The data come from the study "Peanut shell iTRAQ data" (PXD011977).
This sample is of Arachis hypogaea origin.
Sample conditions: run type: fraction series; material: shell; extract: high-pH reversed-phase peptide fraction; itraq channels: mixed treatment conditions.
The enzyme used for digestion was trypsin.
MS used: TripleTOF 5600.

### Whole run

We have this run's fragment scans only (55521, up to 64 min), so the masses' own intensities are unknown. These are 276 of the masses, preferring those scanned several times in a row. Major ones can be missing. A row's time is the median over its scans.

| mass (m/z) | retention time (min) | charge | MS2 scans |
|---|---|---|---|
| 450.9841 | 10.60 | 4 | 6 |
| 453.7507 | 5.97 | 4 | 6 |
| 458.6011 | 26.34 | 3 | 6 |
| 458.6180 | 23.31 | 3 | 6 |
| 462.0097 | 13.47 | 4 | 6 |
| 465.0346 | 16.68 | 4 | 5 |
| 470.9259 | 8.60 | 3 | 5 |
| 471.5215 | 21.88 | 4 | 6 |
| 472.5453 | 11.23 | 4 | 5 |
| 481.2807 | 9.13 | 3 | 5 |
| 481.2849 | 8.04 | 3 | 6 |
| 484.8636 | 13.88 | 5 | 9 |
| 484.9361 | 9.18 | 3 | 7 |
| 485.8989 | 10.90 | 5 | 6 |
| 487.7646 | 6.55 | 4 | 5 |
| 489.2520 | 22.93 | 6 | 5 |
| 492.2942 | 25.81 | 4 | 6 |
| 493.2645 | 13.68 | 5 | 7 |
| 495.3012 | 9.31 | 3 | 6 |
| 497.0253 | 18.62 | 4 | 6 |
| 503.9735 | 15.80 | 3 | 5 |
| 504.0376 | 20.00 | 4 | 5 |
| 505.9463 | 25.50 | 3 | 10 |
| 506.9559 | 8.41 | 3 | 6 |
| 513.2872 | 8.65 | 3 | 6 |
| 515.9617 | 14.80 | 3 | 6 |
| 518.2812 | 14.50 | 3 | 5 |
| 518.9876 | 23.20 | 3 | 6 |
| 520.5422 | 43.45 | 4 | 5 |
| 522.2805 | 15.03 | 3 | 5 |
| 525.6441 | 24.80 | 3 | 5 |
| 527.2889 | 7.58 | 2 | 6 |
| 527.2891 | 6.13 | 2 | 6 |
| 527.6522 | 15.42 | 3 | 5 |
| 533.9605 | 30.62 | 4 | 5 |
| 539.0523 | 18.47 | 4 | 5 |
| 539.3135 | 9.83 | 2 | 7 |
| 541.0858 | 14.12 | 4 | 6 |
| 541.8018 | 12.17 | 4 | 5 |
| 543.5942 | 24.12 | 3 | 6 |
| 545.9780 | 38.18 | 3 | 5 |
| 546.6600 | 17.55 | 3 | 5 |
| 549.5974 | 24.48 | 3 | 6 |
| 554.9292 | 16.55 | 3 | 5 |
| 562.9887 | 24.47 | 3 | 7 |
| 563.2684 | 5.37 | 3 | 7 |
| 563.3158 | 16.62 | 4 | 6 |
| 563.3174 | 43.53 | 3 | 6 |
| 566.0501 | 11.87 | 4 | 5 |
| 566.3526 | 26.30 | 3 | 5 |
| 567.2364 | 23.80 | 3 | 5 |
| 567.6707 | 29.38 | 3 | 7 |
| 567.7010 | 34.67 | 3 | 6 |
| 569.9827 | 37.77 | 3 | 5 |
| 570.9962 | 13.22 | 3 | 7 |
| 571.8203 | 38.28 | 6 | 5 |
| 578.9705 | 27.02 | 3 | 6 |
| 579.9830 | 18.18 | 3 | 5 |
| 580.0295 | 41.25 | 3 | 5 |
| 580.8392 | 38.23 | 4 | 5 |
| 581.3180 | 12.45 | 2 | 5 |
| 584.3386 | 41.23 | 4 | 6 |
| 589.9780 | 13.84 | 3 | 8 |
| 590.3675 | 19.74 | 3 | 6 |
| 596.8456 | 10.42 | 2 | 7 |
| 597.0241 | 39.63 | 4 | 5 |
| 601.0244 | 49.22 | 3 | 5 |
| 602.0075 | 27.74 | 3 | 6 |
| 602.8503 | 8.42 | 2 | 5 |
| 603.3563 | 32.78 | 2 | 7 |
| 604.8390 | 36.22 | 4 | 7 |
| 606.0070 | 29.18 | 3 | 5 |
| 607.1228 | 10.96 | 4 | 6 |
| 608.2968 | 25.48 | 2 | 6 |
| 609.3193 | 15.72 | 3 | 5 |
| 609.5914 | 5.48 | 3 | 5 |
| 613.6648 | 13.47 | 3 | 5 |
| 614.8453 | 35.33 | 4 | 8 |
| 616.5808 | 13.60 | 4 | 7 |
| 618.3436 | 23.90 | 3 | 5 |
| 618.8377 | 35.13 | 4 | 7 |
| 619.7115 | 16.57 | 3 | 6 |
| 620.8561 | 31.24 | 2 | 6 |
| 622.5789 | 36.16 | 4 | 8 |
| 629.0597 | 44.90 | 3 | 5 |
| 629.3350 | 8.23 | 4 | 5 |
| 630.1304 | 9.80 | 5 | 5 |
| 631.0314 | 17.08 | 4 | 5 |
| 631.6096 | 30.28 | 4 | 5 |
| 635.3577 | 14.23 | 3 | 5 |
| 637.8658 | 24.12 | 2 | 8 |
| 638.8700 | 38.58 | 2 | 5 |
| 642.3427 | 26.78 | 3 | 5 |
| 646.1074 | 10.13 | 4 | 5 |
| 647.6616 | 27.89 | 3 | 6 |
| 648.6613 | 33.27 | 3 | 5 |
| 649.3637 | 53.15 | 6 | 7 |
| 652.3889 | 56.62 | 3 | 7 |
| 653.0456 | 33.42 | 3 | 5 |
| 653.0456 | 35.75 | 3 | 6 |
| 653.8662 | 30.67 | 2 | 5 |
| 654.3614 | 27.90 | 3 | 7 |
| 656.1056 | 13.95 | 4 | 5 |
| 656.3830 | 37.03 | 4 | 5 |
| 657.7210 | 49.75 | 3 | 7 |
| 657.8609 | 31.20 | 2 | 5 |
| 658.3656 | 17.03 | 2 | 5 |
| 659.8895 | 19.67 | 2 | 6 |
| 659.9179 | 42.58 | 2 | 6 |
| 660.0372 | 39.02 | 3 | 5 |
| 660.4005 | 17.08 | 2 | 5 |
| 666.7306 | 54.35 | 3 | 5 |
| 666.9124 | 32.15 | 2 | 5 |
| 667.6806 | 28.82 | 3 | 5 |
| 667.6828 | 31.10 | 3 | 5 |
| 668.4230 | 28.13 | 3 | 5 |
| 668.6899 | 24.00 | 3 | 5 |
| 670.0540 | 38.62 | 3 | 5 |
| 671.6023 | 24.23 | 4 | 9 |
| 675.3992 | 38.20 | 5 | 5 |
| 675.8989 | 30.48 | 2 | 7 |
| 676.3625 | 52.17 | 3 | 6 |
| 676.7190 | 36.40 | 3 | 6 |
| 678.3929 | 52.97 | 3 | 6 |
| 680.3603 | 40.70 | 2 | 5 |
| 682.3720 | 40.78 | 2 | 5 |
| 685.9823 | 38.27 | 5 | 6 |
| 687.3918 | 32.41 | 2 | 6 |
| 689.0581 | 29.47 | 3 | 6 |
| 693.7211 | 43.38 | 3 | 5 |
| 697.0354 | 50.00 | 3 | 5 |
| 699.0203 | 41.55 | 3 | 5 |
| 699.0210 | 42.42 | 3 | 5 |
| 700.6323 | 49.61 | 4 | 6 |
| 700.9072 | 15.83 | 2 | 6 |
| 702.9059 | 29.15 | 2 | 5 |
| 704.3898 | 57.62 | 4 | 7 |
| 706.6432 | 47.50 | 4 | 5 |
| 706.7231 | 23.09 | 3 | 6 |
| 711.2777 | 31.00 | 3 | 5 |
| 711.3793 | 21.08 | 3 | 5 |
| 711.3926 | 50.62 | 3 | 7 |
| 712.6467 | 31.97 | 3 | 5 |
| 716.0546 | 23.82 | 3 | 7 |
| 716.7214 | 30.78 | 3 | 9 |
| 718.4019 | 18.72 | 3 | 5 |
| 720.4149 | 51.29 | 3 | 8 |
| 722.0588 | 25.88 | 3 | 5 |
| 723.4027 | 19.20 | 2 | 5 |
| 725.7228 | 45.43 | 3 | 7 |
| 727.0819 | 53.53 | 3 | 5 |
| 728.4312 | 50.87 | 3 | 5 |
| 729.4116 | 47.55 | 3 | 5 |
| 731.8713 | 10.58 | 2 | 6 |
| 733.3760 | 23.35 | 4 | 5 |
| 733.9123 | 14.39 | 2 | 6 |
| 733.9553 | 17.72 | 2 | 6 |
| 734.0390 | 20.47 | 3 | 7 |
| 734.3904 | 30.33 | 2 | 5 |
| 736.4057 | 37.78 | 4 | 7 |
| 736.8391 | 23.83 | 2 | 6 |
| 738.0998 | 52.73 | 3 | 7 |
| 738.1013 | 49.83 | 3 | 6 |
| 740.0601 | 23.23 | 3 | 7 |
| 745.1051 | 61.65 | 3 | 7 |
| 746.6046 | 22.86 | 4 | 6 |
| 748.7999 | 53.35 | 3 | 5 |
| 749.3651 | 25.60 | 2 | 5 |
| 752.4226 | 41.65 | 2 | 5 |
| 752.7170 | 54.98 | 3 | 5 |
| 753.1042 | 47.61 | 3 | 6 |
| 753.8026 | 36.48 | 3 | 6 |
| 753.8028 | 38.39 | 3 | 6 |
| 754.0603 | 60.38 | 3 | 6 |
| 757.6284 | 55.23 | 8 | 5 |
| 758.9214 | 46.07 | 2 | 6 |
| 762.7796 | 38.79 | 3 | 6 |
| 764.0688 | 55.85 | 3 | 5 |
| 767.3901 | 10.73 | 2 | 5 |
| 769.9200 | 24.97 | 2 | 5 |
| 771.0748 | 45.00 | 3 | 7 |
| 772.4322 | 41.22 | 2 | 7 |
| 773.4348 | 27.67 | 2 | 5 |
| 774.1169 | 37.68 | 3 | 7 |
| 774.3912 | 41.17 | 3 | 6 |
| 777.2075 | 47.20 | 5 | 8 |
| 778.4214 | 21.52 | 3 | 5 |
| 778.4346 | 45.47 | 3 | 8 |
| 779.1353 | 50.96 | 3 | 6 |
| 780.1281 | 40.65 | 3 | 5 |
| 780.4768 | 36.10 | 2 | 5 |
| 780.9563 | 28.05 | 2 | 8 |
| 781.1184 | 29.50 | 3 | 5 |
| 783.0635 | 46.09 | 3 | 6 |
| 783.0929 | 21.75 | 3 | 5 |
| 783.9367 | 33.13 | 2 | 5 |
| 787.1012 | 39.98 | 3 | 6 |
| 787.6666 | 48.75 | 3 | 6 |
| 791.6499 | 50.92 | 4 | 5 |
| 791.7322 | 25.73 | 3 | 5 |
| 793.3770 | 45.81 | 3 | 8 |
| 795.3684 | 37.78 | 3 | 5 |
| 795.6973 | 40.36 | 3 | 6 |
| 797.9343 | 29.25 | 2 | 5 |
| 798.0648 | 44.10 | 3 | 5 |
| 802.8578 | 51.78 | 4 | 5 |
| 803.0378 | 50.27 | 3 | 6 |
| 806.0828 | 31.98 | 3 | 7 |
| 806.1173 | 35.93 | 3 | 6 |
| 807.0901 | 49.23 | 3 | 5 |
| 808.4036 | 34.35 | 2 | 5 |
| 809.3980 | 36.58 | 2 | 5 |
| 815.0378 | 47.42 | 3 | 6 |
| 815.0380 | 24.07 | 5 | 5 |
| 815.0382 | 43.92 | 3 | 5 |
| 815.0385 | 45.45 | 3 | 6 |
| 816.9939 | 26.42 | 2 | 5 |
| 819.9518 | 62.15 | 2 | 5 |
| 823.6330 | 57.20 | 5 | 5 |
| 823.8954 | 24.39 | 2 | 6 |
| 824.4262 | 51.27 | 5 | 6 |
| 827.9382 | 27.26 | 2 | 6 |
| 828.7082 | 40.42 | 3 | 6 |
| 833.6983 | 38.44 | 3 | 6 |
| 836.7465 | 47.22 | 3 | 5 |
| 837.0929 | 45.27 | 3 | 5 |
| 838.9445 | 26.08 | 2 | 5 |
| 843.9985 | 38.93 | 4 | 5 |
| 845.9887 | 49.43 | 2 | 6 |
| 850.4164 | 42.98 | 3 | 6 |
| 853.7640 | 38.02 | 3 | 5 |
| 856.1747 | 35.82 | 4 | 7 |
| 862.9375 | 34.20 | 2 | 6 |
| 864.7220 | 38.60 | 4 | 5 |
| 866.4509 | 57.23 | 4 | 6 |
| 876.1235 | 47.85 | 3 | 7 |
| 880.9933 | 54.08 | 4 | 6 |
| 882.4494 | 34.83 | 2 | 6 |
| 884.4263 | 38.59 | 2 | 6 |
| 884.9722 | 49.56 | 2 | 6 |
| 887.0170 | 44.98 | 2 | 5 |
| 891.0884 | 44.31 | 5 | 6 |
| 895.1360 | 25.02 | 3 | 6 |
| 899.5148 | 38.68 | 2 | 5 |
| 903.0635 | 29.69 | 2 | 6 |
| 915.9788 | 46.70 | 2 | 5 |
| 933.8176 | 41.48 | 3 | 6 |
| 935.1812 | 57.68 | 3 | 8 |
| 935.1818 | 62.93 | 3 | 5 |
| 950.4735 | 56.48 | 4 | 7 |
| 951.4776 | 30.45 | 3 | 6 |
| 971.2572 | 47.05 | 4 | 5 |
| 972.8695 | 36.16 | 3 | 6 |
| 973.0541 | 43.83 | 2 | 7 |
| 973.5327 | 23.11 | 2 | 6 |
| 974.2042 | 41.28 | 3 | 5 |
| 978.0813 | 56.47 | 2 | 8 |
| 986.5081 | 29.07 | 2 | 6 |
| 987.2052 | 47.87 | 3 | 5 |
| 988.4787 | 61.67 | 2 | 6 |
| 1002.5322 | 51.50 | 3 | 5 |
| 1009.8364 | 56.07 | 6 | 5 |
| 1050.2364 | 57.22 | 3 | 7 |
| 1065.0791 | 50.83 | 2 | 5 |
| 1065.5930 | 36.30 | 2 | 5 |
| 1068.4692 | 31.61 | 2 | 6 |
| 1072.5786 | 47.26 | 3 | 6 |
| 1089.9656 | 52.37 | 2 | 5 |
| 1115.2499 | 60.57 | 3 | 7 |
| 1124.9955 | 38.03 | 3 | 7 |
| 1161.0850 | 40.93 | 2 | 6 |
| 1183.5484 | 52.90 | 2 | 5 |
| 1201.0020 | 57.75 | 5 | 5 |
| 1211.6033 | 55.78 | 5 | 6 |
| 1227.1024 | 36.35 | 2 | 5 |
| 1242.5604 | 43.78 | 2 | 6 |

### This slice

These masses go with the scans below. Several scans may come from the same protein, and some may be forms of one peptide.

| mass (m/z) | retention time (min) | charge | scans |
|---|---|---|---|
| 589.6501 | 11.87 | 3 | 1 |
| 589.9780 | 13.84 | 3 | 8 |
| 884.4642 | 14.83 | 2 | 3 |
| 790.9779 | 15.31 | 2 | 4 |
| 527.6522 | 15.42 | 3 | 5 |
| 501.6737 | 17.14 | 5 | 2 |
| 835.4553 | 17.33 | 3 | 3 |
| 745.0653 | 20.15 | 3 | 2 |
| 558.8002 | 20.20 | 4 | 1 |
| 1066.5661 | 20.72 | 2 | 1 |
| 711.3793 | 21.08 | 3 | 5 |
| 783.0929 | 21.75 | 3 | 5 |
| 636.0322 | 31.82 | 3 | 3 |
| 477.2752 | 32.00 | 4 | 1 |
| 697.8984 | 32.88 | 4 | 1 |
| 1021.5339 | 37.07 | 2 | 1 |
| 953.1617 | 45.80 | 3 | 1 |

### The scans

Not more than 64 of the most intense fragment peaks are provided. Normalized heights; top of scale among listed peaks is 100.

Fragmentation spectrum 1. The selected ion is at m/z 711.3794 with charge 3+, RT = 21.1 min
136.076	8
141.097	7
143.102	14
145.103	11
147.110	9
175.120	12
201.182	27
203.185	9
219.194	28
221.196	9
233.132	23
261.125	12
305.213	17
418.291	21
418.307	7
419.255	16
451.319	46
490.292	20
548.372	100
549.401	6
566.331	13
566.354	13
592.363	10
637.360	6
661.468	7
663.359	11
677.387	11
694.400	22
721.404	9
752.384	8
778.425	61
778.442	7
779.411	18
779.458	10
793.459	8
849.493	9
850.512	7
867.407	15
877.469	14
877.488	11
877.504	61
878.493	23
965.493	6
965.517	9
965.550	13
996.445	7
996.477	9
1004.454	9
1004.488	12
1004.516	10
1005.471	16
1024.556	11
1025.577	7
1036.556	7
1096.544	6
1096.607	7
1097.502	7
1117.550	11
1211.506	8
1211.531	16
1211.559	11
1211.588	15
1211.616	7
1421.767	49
Fragment matches:
m/z 548.372: y2
m/z 451.319: y1
m/z 490.292: b2
m/z 305.213: intact tag
m/z 419.255: b1
m/z 867.407: b5
m/z 1211.559: b8
m/z 136.076: immonium Y
m/z 752.384: b4
m/z 996.445: b6
m/z 1097.502: b7
m/z 661.468: y3
m/z 637.360: b3
ID: [iTRAQ8plex]-NAFDDETNPYLPK[iTRAQ8plex], probability 99%
Likely interfering peptide: [iTRAQ8plex]-TSVEGVFAAGDVQDK[iTRAQ8plex]/3 at m/z 711.05, with b3 592.363, y3 694.400, b4 721.404, b5 778.425, b6 877.488, y6 965.517, b7 1024.556, y7 1036.556

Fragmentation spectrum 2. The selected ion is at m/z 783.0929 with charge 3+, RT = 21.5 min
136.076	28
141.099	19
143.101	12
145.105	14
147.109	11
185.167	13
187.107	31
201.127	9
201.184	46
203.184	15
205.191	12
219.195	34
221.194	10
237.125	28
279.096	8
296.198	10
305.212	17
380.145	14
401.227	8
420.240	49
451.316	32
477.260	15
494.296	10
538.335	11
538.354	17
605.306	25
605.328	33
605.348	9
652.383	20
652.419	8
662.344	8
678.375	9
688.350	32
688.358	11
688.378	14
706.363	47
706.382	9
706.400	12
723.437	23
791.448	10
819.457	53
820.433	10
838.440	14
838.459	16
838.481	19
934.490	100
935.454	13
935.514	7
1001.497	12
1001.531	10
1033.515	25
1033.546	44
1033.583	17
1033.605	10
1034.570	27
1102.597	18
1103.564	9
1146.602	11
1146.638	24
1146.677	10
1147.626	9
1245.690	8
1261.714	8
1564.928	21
Fragment matches:
m/z 934.490: b6
m/z 819.457: b5
m/z 420.240: b1
m/z 706.363: b4
m/z 1033.546: b7
m/z 605.328: b3
m/z 451.316: y1
m/z 136.076: immonium Y
m/z 1146.638: b8
m/z 723.437: y4
m/z 652.383: y3
m/z 538.354: y2
m/z 305.212: intact tag
m/z 838.459: y5
m/z 477.260: b2
m/z 380.145: internal TYD
m/z 706.400: y4-17
m/z 688.358: b4-18
m/z 1001.531: y6
m/z 820.433: y5-18
m/z 678.375: a4
m/z 1245.690: b9
m/z 279.096: internal YD
ID: [iTRAQ8plex]-DGQTLN[Deamidated]VLVTYDANSK[iTRAQ8plex], probability 98%

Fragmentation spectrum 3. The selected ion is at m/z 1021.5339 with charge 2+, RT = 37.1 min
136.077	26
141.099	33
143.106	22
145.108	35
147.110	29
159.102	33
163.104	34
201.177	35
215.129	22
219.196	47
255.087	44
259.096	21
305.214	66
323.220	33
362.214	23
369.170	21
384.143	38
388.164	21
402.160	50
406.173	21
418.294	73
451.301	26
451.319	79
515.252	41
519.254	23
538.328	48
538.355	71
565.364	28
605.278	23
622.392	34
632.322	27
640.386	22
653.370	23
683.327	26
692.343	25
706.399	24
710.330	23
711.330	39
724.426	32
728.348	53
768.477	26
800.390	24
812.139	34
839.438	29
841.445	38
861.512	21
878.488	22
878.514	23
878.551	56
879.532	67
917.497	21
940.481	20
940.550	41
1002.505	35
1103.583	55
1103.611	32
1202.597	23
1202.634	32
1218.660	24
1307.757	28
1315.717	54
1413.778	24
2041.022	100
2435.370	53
Against scan 2, the neutral mass is about 305.20 Da lighter. The peaks in common include scan 2's y1 and y2. Moved by the same mass: that scan's b7 to 728.348, b8 to 841.445.
Fragment matches:
m/z 451.319: y1
m/z 538.355: y2
m/z 305.214: intact tag
m/z 728.348: b7
m/z 402.160: b4
m/z 515.252: b5
m/z 711.330: b7-17
m/z 841.445: b8
m/z 136.077: immonium Y
m/z 1413.778: y10
m/z 706.399: y4-17
ID: DGQTLNVLVTYDANSK[iTRAQ8plex], probability 60%

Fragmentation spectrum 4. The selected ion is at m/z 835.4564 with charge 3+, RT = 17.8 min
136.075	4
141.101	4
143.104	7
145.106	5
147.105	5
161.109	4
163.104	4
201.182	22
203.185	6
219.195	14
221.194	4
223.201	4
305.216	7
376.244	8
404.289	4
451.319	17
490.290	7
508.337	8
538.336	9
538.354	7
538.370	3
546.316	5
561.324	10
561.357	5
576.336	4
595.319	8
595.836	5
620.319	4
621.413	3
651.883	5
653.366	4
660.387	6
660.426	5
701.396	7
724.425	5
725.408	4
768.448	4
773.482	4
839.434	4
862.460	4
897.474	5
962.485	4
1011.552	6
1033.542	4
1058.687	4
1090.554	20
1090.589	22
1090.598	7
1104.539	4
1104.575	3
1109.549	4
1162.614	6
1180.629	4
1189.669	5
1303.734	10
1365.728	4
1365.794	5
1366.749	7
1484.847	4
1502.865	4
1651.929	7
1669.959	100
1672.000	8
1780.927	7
Fragment matches:
m/z 1090.589: b7
m/z 451.319: y1
m/z 595.319: b8^2
m/z 701.396: b10^2
m/z 538.354: y2
m/z 1780.927: b13
m/z 651.883: b9^2
m/z 1189.669: b8
m/z 724.425: y4
m/z 576.336: b2
m/z 839.434: y5
m/z 1502.865: b11
m/z 136.075: immonium Y
m/z 862.460: b5
m/z 653.366: y3
m/z 1484.847: b11-18
ID: [iTRAQ8plex]-RDGQTLN[Deamidated]VLVTYDAN[Deamidated]SK[iTRAQ8plex], probability 95%

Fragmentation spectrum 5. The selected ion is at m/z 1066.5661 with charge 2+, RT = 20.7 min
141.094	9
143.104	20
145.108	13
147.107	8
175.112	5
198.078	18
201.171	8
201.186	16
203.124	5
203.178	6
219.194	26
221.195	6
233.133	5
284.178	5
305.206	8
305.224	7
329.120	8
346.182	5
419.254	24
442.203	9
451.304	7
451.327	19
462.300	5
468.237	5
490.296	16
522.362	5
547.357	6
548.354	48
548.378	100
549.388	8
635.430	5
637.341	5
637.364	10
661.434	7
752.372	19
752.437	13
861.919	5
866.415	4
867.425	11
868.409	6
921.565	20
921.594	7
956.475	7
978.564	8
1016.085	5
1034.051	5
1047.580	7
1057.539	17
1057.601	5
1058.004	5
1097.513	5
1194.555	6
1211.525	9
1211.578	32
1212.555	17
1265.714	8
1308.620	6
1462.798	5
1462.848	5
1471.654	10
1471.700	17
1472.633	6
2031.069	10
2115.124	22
The same neutral mass as scan 1, in a different charge state and at about the same time. Shared peaks include that scan's b1, b2, b3, b5, b7, y1 and y2.
Fragment matches:
m/z 548.378: y2
m/z 419.254: b1
m/z 921.565: y5
m/z 451.327: y1
m/z 1057.539: parent-18^2
m/z 490.296: b2
m/z 867.425: b5
m/z 637.364: b3
m/z 1471.654: b10
m/z 1211.525: b8
m/z 1265.714: y8
m/z 1308.620: b9
m/z 1097.513: b7
m/z 462.300: a2
ID: [iTRAQ8plex]-NAFDDETNPYLPK[iTRAQ8plex], probability 99%

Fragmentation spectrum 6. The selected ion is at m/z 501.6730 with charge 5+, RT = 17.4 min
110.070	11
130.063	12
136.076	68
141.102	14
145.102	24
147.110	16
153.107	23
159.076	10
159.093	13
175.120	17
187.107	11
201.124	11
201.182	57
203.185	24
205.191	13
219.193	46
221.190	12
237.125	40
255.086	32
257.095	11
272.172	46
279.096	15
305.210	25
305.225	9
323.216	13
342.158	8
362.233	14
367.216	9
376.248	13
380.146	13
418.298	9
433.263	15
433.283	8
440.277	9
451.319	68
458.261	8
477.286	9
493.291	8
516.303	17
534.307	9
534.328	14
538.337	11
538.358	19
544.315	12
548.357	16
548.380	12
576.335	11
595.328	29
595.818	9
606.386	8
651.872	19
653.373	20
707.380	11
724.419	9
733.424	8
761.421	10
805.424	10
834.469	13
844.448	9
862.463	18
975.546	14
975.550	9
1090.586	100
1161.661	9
The same neutral mass as scan 4, in a different charge state and at about the same time. Recurring here: that scan's b5, b7, b8^2, b9^2, y1, y2, y3 and y4.
Fragment matches:
m/z 1090.586: b7
m/z 136.076: immonium Y
m/z 451.319: y1
m/z 595.328: b8^2
m/z 305.210: intact tag
m/z 653.373: y3
m/z 538.358: y2
m/z 651.872: b9^2
m/z 862.463: b5
m/z 380.146: internal TYD
m/z 834.469: a5
m/z 576.335: b2
m/z 707.380: y4-17
m/z 761.421: b4
m/z 844.448: b5-18
m/z 975.550: b6
m/z 724.419: y4
m/z 733.424: a4
ID: [iTRAQ8plex]-RDGQTLN[Deamidated]VLVTYDAN[Deamidated]SK[iTRAQ8plex], probability 98%

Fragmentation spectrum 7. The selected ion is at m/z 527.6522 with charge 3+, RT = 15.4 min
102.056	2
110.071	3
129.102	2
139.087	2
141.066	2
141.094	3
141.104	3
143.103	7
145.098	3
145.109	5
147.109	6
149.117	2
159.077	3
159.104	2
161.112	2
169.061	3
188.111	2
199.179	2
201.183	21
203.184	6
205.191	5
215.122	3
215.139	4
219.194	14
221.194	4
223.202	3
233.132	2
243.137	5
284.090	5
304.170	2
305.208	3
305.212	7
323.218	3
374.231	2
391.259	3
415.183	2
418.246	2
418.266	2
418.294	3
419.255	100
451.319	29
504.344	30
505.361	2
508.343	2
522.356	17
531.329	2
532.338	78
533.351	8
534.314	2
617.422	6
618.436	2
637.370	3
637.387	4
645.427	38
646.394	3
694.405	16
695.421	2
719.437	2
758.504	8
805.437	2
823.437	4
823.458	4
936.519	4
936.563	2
Fragment matches:
m/z 419.255: b1
m/z 532.338: b2
m/z 645.427: b3
m/z 504.344: a2
m/z 451.319: y1
m/z 522.356: y2
m/z 694.405: y4
m/z 758.504: b4
m/z 305.212: intact tag
m/z 617.422: a3
m/z 823.437: y5
m/z 936.519: y6
m/z 637.387: y3
m/z 391.259: a1
m/z 805.437: y5-18
m/z 415.183: internal LQ[Deamidated]GD
ID: [iTRAQ8plex]-NLILQ[Deamidated]GDAK[iTRAQ8plex], probability 98%

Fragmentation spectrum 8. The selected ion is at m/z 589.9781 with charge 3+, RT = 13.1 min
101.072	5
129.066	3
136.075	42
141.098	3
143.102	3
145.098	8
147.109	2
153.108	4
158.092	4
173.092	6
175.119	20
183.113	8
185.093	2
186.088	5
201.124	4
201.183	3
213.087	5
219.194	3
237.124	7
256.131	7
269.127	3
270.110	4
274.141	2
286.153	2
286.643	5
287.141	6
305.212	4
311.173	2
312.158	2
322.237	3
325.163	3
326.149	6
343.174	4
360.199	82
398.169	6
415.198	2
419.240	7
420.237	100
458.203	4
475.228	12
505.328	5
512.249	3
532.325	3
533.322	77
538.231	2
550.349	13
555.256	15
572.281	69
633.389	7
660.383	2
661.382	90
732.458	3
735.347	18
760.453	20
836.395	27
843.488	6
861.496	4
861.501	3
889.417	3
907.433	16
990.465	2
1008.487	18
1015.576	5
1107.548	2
Fragment matches:
m/z 420.237: b1
m/z 661.382: b3
m/z 360.199: y3
m/z 533.322: b2
m/z 572.281: y5
m/z 136.075: immonium Y
m/z 836.395: y7
m/z 760.453: b4
m/z 175.119: y1
m/z 735.347: y6
m/z 1008.487: y9
m/z 907.433: y8
m/z 555.256: y5-17
m/z 475.228: y4
m/z 183.113: internal VT-18
m/z 145.098: internal TA-28
m/z 633.389: a3
m/z 256.131: internal TAT-18
m/z 398.169: internal PDGQ
m/z 843.488: b5-18
m/z 173.092: internal TA
m/z 213.087: internal PD
m/z 1015.576: b7-18
m/z 286.643: y5^2
m/z 186.088: internal GQ
m/z 505.328: a2
m/z 101.072: immonium Q
m/z 861.496: b5
m/z 158.092: y1-17
m/z 343.174: y3-17
m/z 270.110: internal PDG
m/z 458.203: y4-17
m/z 305.212: intact tag
m/z 201.124: internal VT
m/z 889.417: y8-18
m/z 732.458: a4
m/z 990.465: y9-18
m/z 185.093: internal PD-28
m/z 1107.548: y10
m/z 274.141: internal TAT
m/z 286.153: y2-17
ID: [iTRAQ8plex]-N[Deamidated]LQVTATYPDGQR, probability 99%

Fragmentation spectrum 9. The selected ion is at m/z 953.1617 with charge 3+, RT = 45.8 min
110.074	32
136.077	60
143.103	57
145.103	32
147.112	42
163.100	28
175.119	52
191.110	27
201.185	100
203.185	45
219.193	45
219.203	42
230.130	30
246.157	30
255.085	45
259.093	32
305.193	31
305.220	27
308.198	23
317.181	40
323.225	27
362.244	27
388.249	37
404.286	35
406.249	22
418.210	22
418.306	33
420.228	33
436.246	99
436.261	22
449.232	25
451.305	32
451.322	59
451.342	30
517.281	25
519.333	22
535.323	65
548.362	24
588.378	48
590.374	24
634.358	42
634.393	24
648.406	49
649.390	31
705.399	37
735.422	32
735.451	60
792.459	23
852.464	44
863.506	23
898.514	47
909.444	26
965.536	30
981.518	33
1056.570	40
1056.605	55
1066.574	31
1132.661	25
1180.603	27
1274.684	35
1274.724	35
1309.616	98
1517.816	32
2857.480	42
Fragment matches:
m/z 436.246: b1
m/z 1309.616: b10
m/z 535.323: b2
m/z 136.077: immonium Y
m/z 735.451: b4
m/z 451.322: y1
m/z 648.406: b3
m/z 588.378: y2
m/z 898.514: y4
m/z 2857.480: parent
m/z 110.074: immonium H
m/z 1180.603: b9
m/z 792.459: b5
ID: [iTRAQ8plex]-MVLSGEGSDEIFGGYLYFHK[iTRAQ8plex], probability 99%

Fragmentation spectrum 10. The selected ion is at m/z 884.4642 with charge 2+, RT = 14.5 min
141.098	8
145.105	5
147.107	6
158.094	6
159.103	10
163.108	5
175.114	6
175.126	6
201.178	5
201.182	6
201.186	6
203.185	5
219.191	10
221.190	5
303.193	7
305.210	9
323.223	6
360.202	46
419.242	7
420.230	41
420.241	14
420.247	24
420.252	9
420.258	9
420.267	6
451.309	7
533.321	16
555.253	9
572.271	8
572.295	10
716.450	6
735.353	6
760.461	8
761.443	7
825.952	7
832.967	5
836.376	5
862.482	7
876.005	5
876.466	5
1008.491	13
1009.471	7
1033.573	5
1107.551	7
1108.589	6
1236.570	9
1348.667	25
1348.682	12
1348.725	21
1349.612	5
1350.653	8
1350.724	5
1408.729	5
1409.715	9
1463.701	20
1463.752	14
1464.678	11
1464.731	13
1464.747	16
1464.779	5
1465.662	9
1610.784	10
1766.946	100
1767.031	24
The same neutral mass as scan 8, in a different charge state. Shared peaks include scan 8's b2, b4, y3, y5, y6, y7, y9 and y10.
Fragment matches:
m/z 360.202: y3
m/z 533.321: b2
m/z 420.241: b1
m/z 1008.491: y9
m/z 1348.682: y12
m/z 555.253: y5-17
m/z 572.271: y5
m/z 760.461: b4
m/z 1107.551: y10
m/z 158.094: y1-17
m/z 735.353: y6
m/z 1408.729: b10
m/z 836.376: y7
m/z 1033.573: b7
ID: [iTRAQ8plex]-N[Deamidated]LQVTATYPDGQR, probability 99%

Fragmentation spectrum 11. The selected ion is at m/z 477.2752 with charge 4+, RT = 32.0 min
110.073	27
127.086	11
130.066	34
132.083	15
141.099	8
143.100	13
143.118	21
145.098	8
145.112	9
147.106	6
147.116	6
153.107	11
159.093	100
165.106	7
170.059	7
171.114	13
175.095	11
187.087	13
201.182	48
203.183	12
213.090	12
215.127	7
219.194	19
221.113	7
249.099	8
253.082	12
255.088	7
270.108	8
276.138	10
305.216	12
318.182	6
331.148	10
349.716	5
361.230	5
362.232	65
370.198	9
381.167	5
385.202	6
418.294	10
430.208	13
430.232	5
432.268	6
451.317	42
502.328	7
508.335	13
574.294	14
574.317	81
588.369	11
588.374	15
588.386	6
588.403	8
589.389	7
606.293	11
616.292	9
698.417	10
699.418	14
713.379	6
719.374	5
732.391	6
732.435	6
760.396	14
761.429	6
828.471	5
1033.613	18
Fragment matches:
m/z 159.093: immonium W
m/z 574.317: b3
m/z 362.232: b1
m/z 451.317: y1
m/z 110.073: immonium H
m/z 143.118: internal IG-28
m/z 1033.613: y6
m/z 588.374: y2
m/z 699.418: y3-17
m/z 760.396: b4
m/z 171.114: internal IG
m/z 318.182: internal GIF
m/z 719.374: b10-18^2
ID: [iTRAQ8plex]-GPDWIGIFQHK[iTRAQ8plex], probability 99%

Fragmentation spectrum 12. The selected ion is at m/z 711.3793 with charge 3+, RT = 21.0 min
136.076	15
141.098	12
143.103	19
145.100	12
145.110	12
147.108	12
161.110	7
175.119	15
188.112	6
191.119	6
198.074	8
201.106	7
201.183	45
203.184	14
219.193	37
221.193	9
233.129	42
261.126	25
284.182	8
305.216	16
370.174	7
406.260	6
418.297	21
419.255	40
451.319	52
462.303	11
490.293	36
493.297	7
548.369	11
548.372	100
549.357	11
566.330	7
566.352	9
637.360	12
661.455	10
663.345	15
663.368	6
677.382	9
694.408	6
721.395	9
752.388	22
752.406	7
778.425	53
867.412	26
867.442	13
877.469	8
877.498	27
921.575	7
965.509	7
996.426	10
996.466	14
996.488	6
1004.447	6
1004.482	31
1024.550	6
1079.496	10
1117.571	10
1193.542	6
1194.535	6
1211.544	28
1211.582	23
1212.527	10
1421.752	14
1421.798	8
The same precursor as scan 1 and at about the same time. Recurring here: that scan's b3, b4, b5, b6, b8, y1, y2 and y3.
Fragment matches:
m/z 548.372: y2
m/z 451.319: y1
m/z 419.255: b1
m/z 490.293: b2
m/z 1211.544: b8
m/z 867.412: b5
m/z 752.388: b4
m/z 136.076: immonium Y
m/z 996.466: b6
m/z 637.360: b3
m/z 462.303: a2
m/z 1079.496: b7-18
m/z 661.455: y3
m/z 921.575: y5
m/z 1194.535: b8-17
m/z 1193.542: b8-18
ID: [iTRAQ8plex]-NAFDDETNPYLPK[iTRAQ8plex], probability 99%

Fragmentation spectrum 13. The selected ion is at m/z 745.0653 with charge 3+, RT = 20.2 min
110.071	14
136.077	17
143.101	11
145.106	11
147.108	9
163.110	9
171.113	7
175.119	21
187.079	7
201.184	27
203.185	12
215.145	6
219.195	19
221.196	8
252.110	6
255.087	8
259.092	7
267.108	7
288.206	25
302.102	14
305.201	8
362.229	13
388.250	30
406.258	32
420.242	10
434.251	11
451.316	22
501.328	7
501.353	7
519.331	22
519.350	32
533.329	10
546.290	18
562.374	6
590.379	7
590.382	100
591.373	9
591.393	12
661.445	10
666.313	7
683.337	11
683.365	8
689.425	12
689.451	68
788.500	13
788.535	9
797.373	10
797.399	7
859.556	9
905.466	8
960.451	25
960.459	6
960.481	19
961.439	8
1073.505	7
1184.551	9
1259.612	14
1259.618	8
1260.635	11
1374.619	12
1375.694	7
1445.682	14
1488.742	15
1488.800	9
Fragment matches:
m/z 590.382: b3
m/z 689.451: b4
m/z 406.258: b1
m/z 519.350: b2
m/z 960.451: y7
m/z 288.206: y2
m/z 175.119: y1
m/z 546.290: y4
m/z 136.077: immonium Y
m/z 110.071: immonium H
m/z 1445.682: y12
m/z 1259.612: y10
m/z 1374.619: y11
m/z 683.337: y5
m/z 1184.551: y9-18
m/z 859.556: b6
m/z 905.466: y16-18^2
m/z 666.313: y5-17
m/z 501.328: b2-18
m/z 259.092: internal EE
m/z 797.399: y6
m/z 267.108: internal HE
m/z 171.113: internal AV
m/z 252.110: internal NH
ID: [iTRAQ8plex]-TIAVVAN[Deamidated]GEIYNHEELR, probability 98%

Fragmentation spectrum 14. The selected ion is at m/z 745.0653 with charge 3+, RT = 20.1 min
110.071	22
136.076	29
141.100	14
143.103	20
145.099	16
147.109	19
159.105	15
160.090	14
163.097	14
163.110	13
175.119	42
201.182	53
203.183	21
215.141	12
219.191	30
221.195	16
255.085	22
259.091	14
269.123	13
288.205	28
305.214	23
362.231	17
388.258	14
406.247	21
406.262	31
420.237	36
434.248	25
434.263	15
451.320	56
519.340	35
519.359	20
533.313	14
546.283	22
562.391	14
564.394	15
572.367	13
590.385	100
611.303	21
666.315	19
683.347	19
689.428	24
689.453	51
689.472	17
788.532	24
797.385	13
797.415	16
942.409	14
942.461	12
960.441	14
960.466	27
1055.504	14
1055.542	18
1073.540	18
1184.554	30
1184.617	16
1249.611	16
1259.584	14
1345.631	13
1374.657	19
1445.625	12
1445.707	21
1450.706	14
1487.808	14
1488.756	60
Same precursor as scan 13 and at about the same time. Recurring here: scan 13's b4, y1, y2, y4, y5, y6, y7 and y10.
Fragment matches:
m/z 590.385: b3
m/z 689.453: b4
m/z 175.119: y1
m/z 519.340: b2
m/z 406.262: b1
m/z 1184.554: y9-18
m/z 136.076: immonium Y
m/z 288.205: y2
m/z 788.532: b5
m/z 305.214: intact tag
m/z 546.283: y4
m/z 110.071: immonium H
m/z 683.347: y5
m/z 666.315: y5-17
m/z 1055.542: y8-18
m/z 1073.540: y8
m/z 1259.584: y10
m/z 960.441: y7
m/z 562.391: a3
m/z 797.385: y6
m/z 572.367: b3-18
m/z 942.461: y7-18
ID: [iTRAQ8plex]-TIAVVAN[Deamidated]GEIYNHEELR, probability 85%

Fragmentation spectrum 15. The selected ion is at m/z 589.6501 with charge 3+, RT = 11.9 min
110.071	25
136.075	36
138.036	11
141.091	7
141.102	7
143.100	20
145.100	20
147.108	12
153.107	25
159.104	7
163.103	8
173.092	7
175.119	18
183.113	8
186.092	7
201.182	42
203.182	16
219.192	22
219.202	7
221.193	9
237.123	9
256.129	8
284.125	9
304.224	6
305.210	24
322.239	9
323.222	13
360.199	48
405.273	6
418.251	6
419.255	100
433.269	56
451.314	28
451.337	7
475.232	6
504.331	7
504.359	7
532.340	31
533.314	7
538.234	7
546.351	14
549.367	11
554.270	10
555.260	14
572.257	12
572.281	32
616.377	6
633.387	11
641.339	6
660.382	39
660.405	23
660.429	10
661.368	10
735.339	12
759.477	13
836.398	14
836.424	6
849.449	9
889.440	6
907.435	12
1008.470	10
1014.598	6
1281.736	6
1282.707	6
Compared with scan 8, this peptide measures about 0.98 Da lighter. Recurring here: that scan's y1, y3, y4, y5, y6, y7, y8 and y9. Moved by the same mass: that scan's b1 to 419.255, b2 to 532.340, b3 to 660.405, b4 to 759.477.
Fragment matches:
m/z 419.255: b1
m/z 360.199: y3
m/z 136.075: immonium Y
m/z 572.281: y5
m/z 532.340: b2
m/z 660.405: b3
m/z 175.119: y1
m/z 836.398: y7
m/z 555.260: y5-17
m/z 759.477: b4
m/z 735.339: y6
m/z 907.435: y8
m/z 1008.470: y9
m/z 554.270: y10^2
m/z 1014.598: b7-18
m/z 475.232: y4
ID: [iTRAQ8plex]-NLQVTATYPDGQR, probability 99%

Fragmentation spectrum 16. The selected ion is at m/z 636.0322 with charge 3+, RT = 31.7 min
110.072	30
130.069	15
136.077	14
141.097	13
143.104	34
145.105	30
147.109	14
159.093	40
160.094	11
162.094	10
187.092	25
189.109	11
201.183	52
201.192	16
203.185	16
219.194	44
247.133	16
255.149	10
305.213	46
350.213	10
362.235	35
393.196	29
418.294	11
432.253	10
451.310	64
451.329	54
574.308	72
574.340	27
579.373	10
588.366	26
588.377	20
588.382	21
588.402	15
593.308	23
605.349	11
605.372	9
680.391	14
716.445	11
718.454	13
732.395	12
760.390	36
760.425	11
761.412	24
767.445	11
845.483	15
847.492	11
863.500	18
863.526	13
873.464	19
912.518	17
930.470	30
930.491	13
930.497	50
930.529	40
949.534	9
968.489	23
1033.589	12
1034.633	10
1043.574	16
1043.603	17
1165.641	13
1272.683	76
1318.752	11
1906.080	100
Same neutral mass as scan 11, in a different charge state and at about the same time. Shared peaks include that scan's b1, b3, b4, y1 and y2.
Fragment matches:
m/z 1906.080: parent
m/z 574.308: b3
m/z 451.310: y1
m/z 930.497: b6
m/z 305.213: intact tag
m/z 159.093: immonium W
m/z 760.390: b4
m/z 362.235: b1
m/z 110.072: immonium H
m/z 588.377: y2
m/z 873.464: b5
m/z 863.500: y4
m/z 1043.574: b7
m/z 845.483: a5
m/z 732.395: a4
m/z 1033.589: y6
m/z 716.445: y3
m/z 350.213: y3-17^2
m/z 432.253: y4^2
ID: [iTRAQ8plex]-GPDWIGIFQHK[iTRAQ8plex], probability 99%

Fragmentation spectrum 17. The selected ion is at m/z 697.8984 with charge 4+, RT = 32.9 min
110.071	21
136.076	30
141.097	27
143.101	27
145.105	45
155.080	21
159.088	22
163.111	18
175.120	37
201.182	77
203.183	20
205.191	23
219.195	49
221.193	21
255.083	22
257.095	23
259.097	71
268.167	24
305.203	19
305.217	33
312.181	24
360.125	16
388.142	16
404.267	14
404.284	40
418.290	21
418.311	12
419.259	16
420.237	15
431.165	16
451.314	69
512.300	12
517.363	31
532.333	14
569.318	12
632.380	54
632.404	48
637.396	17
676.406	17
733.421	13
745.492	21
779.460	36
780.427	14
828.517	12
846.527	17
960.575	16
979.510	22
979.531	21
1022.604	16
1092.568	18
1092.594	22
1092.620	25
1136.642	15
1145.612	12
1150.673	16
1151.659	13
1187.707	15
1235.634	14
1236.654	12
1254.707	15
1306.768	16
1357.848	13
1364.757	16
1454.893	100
Fragment matches:
m/z 1454.893: y10
m/z 451.314: y1
m/z 632.380: b3
m/z 404.284: b1
m/z 305.217: intact tag
m/z 517.363: b2
m/z 268.167: internal PGL
m/z 745.492: b4
m/z 846.527: b5
m/z 960.575: b6
m/z 1187.707: y7
m/z 1235.634: b8
m/z 1357.848: y9
m/z 828.517: b5-18
m/z 512.300: internal LNQR
ID: [iTRAQ8plex]-VLDLTNN[Deamidated]C[Carbamidomethyl]VPGLLNQRPQK[iTRAQ8plex], probability 65%; alternatively [iTRAQ8plex]-VLDLTNNC[Carbamidomethyl]VPGLLNQRPQK[iTRAQ8plex] selected as M+1, probability 20%; alternatively [iTRAQ8plex]-VLDLTN[Deamidated]NC[Carbamidomethyl]VPGLLNQRPQK[iTRAQ8plex], probability 10%

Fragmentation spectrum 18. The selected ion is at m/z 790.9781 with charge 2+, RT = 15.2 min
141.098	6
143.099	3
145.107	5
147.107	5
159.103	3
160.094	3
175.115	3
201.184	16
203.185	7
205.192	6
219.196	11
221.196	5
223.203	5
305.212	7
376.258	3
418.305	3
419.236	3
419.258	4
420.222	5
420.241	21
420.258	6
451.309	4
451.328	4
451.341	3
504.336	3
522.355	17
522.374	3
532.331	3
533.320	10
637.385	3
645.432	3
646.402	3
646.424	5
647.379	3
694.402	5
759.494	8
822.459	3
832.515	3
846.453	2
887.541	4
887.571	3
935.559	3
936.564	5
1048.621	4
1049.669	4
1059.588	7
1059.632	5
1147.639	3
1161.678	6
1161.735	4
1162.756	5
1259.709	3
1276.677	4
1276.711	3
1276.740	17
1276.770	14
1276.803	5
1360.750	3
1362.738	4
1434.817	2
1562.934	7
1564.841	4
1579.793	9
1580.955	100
The same neutral mass as scan 7, in a different charge state and at about the same time. A modification may sit on another residue here, which would move the fragments between the two sites. Recurring here: that scan's y2, y3 and y4.
Fragment matches:
m/z 420.241: b1
m/z 522.355: y2
m/z 533.320: b2
m/z 759.494: b4
m/z 1059.588: b7
m/z 305.212: intact tag
m/z 694.402: y4
m/z 1161.735: y8
m/z 1048.621: y7
m/z 887.541: b5
m/z 822.459: y5
m/z 637.385: y3
m/z 646.402: b3
m/z 935.559: y6
ID: [iTRAQ8plex]-N[Deamidated]LILQGDAK[iTRAQ8plex], probability 98%

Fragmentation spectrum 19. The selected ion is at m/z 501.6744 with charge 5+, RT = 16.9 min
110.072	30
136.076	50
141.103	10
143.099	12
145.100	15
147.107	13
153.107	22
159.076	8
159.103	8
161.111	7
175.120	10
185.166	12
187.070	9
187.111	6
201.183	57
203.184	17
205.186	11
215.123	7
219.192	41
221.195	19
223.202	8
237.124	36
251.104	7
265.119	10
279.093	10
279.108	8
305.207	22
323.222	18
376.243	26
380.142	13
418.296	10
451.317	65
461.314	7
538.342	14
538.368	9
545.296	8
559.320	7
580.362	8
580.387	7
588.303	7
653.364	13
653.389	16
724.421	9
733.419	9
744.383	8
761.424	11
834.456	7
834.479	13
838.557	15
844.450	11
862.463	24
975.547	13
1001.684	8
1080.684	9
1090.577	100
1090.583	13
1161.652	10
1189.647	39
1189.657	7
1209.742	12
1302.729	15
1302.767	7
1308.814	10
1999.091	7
Same precursor as scan 6 and at about the same time. Shared peaks include that scan's b4, b5, b6, b7, y1 and y4.
Fragment matches:
m/z 1090.577: b7
m/z 451.317: y1
m/z 136.076: immonium Y
m/z 1189.647: b8
m/z 862.463: b5
m/z 653.389: y3
m/z 1302.729: b9
m/z 538.342: y2
m/z 975.547: b6
m/z 380.142: internal TYD
m/z 761.424: b4
m/z 844.450: b5-18
m/z 1161.652: a8
m/z 733.419: a4
m/z 724.421: y4
m/z 744.383: b4-17
m/z 461.314: b1
m/z 559.320: b2-17
ID: [iTRAQ8plex]-RDGQTLN[Deamidated]VLVTYDAN[Deamidated]SK[iTRAQ8plex], probability 98%

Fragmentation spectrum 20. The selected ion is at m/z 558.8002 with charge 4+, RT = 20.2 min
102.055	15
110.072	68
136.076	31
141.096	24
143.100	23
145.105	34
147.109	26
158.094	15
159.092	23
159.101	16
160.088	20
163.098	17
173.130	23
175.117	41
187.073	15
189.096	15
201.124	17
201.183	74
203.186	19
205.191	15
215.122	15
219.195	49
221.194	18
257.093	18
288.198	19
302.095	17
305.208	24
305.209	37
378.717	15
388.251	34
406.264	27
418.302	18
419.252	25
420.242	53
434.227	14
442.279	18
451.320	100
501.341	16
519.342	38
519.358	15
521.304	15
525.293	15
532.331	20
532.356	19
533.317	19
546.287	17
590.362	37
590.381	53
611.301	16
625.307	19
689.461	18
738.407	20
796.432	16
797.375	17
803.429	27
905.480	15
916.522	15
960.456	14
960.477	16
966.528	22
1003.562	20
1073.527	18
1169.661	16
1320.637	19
Compared with scan 13, the neutral mass is about 1.00 Da lighter. Recurring here: scan 13's b1, b2, b3, b4, y1, y2, y4 and y7.
Fragment matches:
m/z 110.072: immonium H
m/z 590.381: b3
m/z 175.117: y1
m/z 519.342: b2
m/z 136.076: immonium Y
m/z 406.264: b1
m/z 288.198: y2
m/z 1073.527: y8
m/z 689.461: b4
m/z 546.287: y4
m/z 797.375: y6
m/z 501.341: b2-18
m/z 102.055: immonium E
m/z 158.094: y1-17
m/z 960.456: y7
ID: [iTRAQ8plex]-TIAVVANGEIYNHEELR, probability 90%

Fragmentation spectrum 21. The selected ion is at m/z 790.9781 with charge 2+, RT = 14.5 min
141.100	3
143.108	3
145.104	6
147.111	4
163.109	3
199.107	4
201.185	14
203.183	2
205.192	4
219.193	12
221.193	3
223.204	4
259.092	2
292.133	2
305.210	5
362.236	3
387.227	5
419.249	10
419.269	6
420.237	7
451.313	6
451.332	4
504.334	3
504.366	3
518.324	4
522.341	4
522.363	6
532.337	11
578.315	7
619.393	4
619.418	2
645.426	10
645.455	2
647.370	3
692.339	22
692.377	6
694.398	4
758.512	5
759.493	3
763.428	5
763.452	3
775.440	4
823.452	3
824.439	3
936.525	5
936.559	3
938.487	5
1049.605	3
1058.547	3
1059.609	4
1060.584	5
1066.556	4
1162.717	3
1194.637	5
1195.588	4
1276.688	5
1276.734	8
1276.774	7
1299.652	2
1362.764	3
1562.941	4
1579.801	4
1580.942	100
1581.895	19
The same precursor as scan 18. A modification may sit on another residue here, which would move the fragments between the two sites. Recurring here: scan 18's b7, y2 and y4.
Fragment matches:
m/z 1580.942: parent
m/z 532.337: b2
m/z 419.249: b1
m/z 645.426: b3
m/z 522.363: y2
m/z 451.313: y1
m/z 305.210: intact tag
m/z 758.512: b4
m/z 936.525: y6
m/z 694.398: y4
m/z 1059.609: b7
m/z 823.452: y5
m/z 1049.605: y7
m/z 1162.717: y8
ID: [iTRAQ8plex]-NLILQ[Deamidated]GDAK[iTRAQ8plex], probability 99%

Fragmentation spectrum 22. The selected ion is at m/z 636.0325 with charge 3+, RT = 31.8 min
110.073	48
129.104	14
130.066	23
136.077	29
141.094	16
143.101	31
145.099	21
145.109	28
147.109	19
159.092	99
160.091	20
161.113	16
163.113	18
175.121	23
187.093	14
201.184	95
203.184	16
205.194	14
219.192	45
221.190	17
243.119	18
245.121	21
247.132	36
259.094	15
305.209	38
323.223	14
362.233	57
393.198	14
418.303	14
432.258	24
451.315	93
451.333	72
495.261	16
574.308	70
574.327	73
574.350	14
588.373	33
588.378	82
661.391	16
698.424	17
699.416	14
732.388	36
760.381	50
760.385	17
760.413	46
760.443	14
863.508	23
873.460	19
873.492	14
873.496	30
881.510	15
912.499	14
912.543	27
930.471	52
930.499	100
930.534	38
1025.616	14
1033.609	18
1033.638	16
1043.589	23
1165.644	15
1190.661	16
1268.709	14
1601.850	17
Same precursor as scan 16 and at about the same time. Recurring here: scan 16's b4, b6, b7, y1, y2, y4, y4^2 and y6.
Fragment matches:
m/z 930.499: b6
m/z 159.092: immonium W
m/z 451.315: y1
m/z 588.378: y2
m/z 574.308: b3
m/z 362.233: b1
m/z 110.073: immonium H
m/z 432.258: y4^2
m/z 863.508: y4
m/z 1043.589: b7
m/z 1033.609: y6
m/z 698.424: y3-18
m/z 760.385: b4
m/z 1190.661: b8
m/z 699.416: y3-17
m/z 873.492: b5
m/z 912.499: b6-18
ID: [iTRAQ8plex]-GPDWIGIFQHK[iTRAQ8plex], probability 99%

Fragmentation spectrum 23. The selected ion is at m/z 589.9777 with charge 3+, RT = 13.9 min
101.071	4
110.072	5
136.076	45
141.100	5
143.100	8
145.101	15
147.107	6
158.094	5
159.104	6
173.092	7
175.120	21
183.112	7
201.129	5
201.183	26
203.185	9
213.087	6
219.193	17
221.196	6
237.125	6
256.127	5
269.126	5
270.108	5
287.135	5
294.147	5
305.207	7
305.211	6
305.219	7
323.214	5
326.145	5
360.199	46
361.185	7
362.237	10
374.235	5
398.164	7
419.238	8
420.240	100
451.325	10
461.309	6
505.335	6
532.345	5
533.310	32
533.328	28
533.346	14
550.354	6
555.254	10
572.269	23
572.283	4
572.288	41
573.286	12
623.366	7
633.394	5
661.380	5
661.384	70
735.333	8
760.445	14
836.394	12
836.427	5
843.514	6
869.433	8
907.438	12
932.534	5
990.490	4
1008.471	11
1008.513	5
Same precursor as scan 8. Shared peaks include scan 8's b4, y1, y3, y5, y6, y7, y8 and y9.
Fragment matches:
m/z 420.240: b1
m/z 661.384: b3
m/z 360.199: y3
m/z 136.076: immonium Y
m/z 533.328: b2
m/z 175.120: y1
m/z 760.445: b4
m/z 907.438: y8
m/z 836.394: y7
m/z 1008.471: y9
m/z 555.254: y5-17
m/z 735.333: y6
m/z 173.092: internal TA
m/z 505.335: a2
m/z 305.211: intact tag
m/z 213.087: internal PD
m/z 270.108: internal PDG
m/z 158.094: y1-17
m/z 633.394: a3
m/z 932.534: b6
m/z 572.283: y5
m/z 101.071: immonium Q
ID: [iTRAQ8plex]-N[Deamidated]LQVTATYPDGQR, probability 99%

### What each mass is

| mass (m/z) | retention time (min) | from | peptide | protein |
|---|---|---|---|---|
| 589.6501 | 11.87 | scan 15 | [iTRAQ8plex]-NLQVTATYPDGQR | Legume lectin domain-containing protein (A0A445BCR7) |
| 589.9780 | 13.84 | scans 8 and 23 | [iTRAQ8plex]-N[Deamidated]LQVTATYPDGQR | Legume lectin domain-containing protein (A0A445BCR7) |
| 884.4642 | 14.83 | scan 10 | [iTRAQ8plex]-N[Deamidated]LQVTATYPDGQR | Legume lectin domain-containing protein (A0A445BCR7) |
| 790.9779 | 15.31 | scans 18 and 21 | [iTRAQ8plex]-NLILQ[Deamidated]GDAK[iTRAQ8plex] | Legume lectin domain-containing protein (A0A445BCR7) |
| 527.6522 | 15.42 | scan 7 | [iTRAQ8plex]-NLILQ[Deamidated]GDAK[iTRAQ8plex] | Legume lectin domain-containing protein (A0A445BCR7) |
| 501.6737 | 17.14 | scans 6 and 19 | [iTRAQ8plex]-RDGQTLN[Deamidated]VLVTYDAN[Deamidated]SK[iTRAQ8plex] | Legume lectin domain-containing protein (A0A445BCR7) |
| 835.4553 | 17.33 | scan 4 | [iTRAQ8plex]-RDGQTLN[Deamidated]VLVTYDAN[Deamidated]SK[iTRAQ8plex] | Legume lectin domain-containing protein (A0A445BCR7) |
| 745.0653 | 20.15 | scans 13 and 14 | [iTRAQ8plex]-TIAVVAN[Deamidated]GEIYNHEELR | Asparagine synthetase [glutamine-hydrolyzing] (A0A445AMV9) |
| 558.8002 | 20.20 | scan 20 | [iTRAQ8plex]-TIAVVANGEIYNHEELR | Asparagine synthetase [glutamine-hydrolyzing] (A0A445AMV9) |
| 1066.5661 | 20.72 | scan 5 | [iTRAQ8plex]-NAFDDETNPYLPK[iTRAQ8plex] | a variant or close relative of Asparagine synthetase [glutamine-hydrolyzing] (A0A445AMV9) |
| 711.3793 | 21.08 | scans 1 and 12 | [iTRAQ8plex]-NAFDDETNPYLPK[iTRAQ8plex] | a variant or close relative of Asparagine synthetase [glutamine-hydrolyzing] (A0A445AMV9) |
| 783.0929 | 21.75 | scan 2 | [iTRAQ8plex]-DGQTLN[Deamidated]VLVTYDANSK[iTRAQ8plex] | Legume lectin domain-containing protein (A0A445BCR7) |
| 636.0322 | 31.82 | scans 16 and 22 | [iTRAQ8plex]-GPDWIGIFQHK[iTRAQ8plex] | Asparagine synthetase [glutamine-hydrolyzing] (A0A445AMV9) |
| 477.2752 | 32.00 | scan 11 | [iTRAQ8plex]-GPDWIGIFQHK[iTRAQ8plex] | Asparagine synthetase [glutamine-hydrolyzing] (A0A445AMV9) |
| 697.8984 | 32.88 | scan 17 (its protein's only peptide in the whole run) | [iTRAQ8plex]-VLDLTNN[Deamidated]C[Carbamidomethyl]VPGLLNQRPQK[iTRAQ8plex] (modification uncertain) | Cell wall hydroxyproline-rich glycoprotein (A0A444ZJG6) (rests on one peptide) |
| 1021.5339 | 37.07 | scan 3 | DGQTLNVLVTYDANSK[iTRAQ8plex] (uncertain) | Legume lectin domain-containing protein (A0A445BCR7), if the peptide is right |
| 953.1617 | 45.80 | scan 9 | [iTRAQ8plex]-MVLSGEGSDEIFGGYLYFHK[iTRAQ8plex] | Asparagine synthetase [glutamine-hydrolyzing] (A0A445AMV9) |

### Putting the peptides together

- Scans 1, 5, 9, 11, 12, 13, 14, 16, 20 and 22: 4 peptides of Asparagine synthetase [glutamine-hydrolyzing] (Ahy_B01g051735, A0A445AMV9) or of its close relatives.
- Scans 2, 4, 6, 7, 8, 10, 15, 18, 19, 21 and 23: 4 peptides of Legume lectin domain-containing protein (Ahy_A09g041438, A0A445BCR7). These scans cover residues 45-53 and 194-223 of its 281 residues. Scan 3 may belong here too.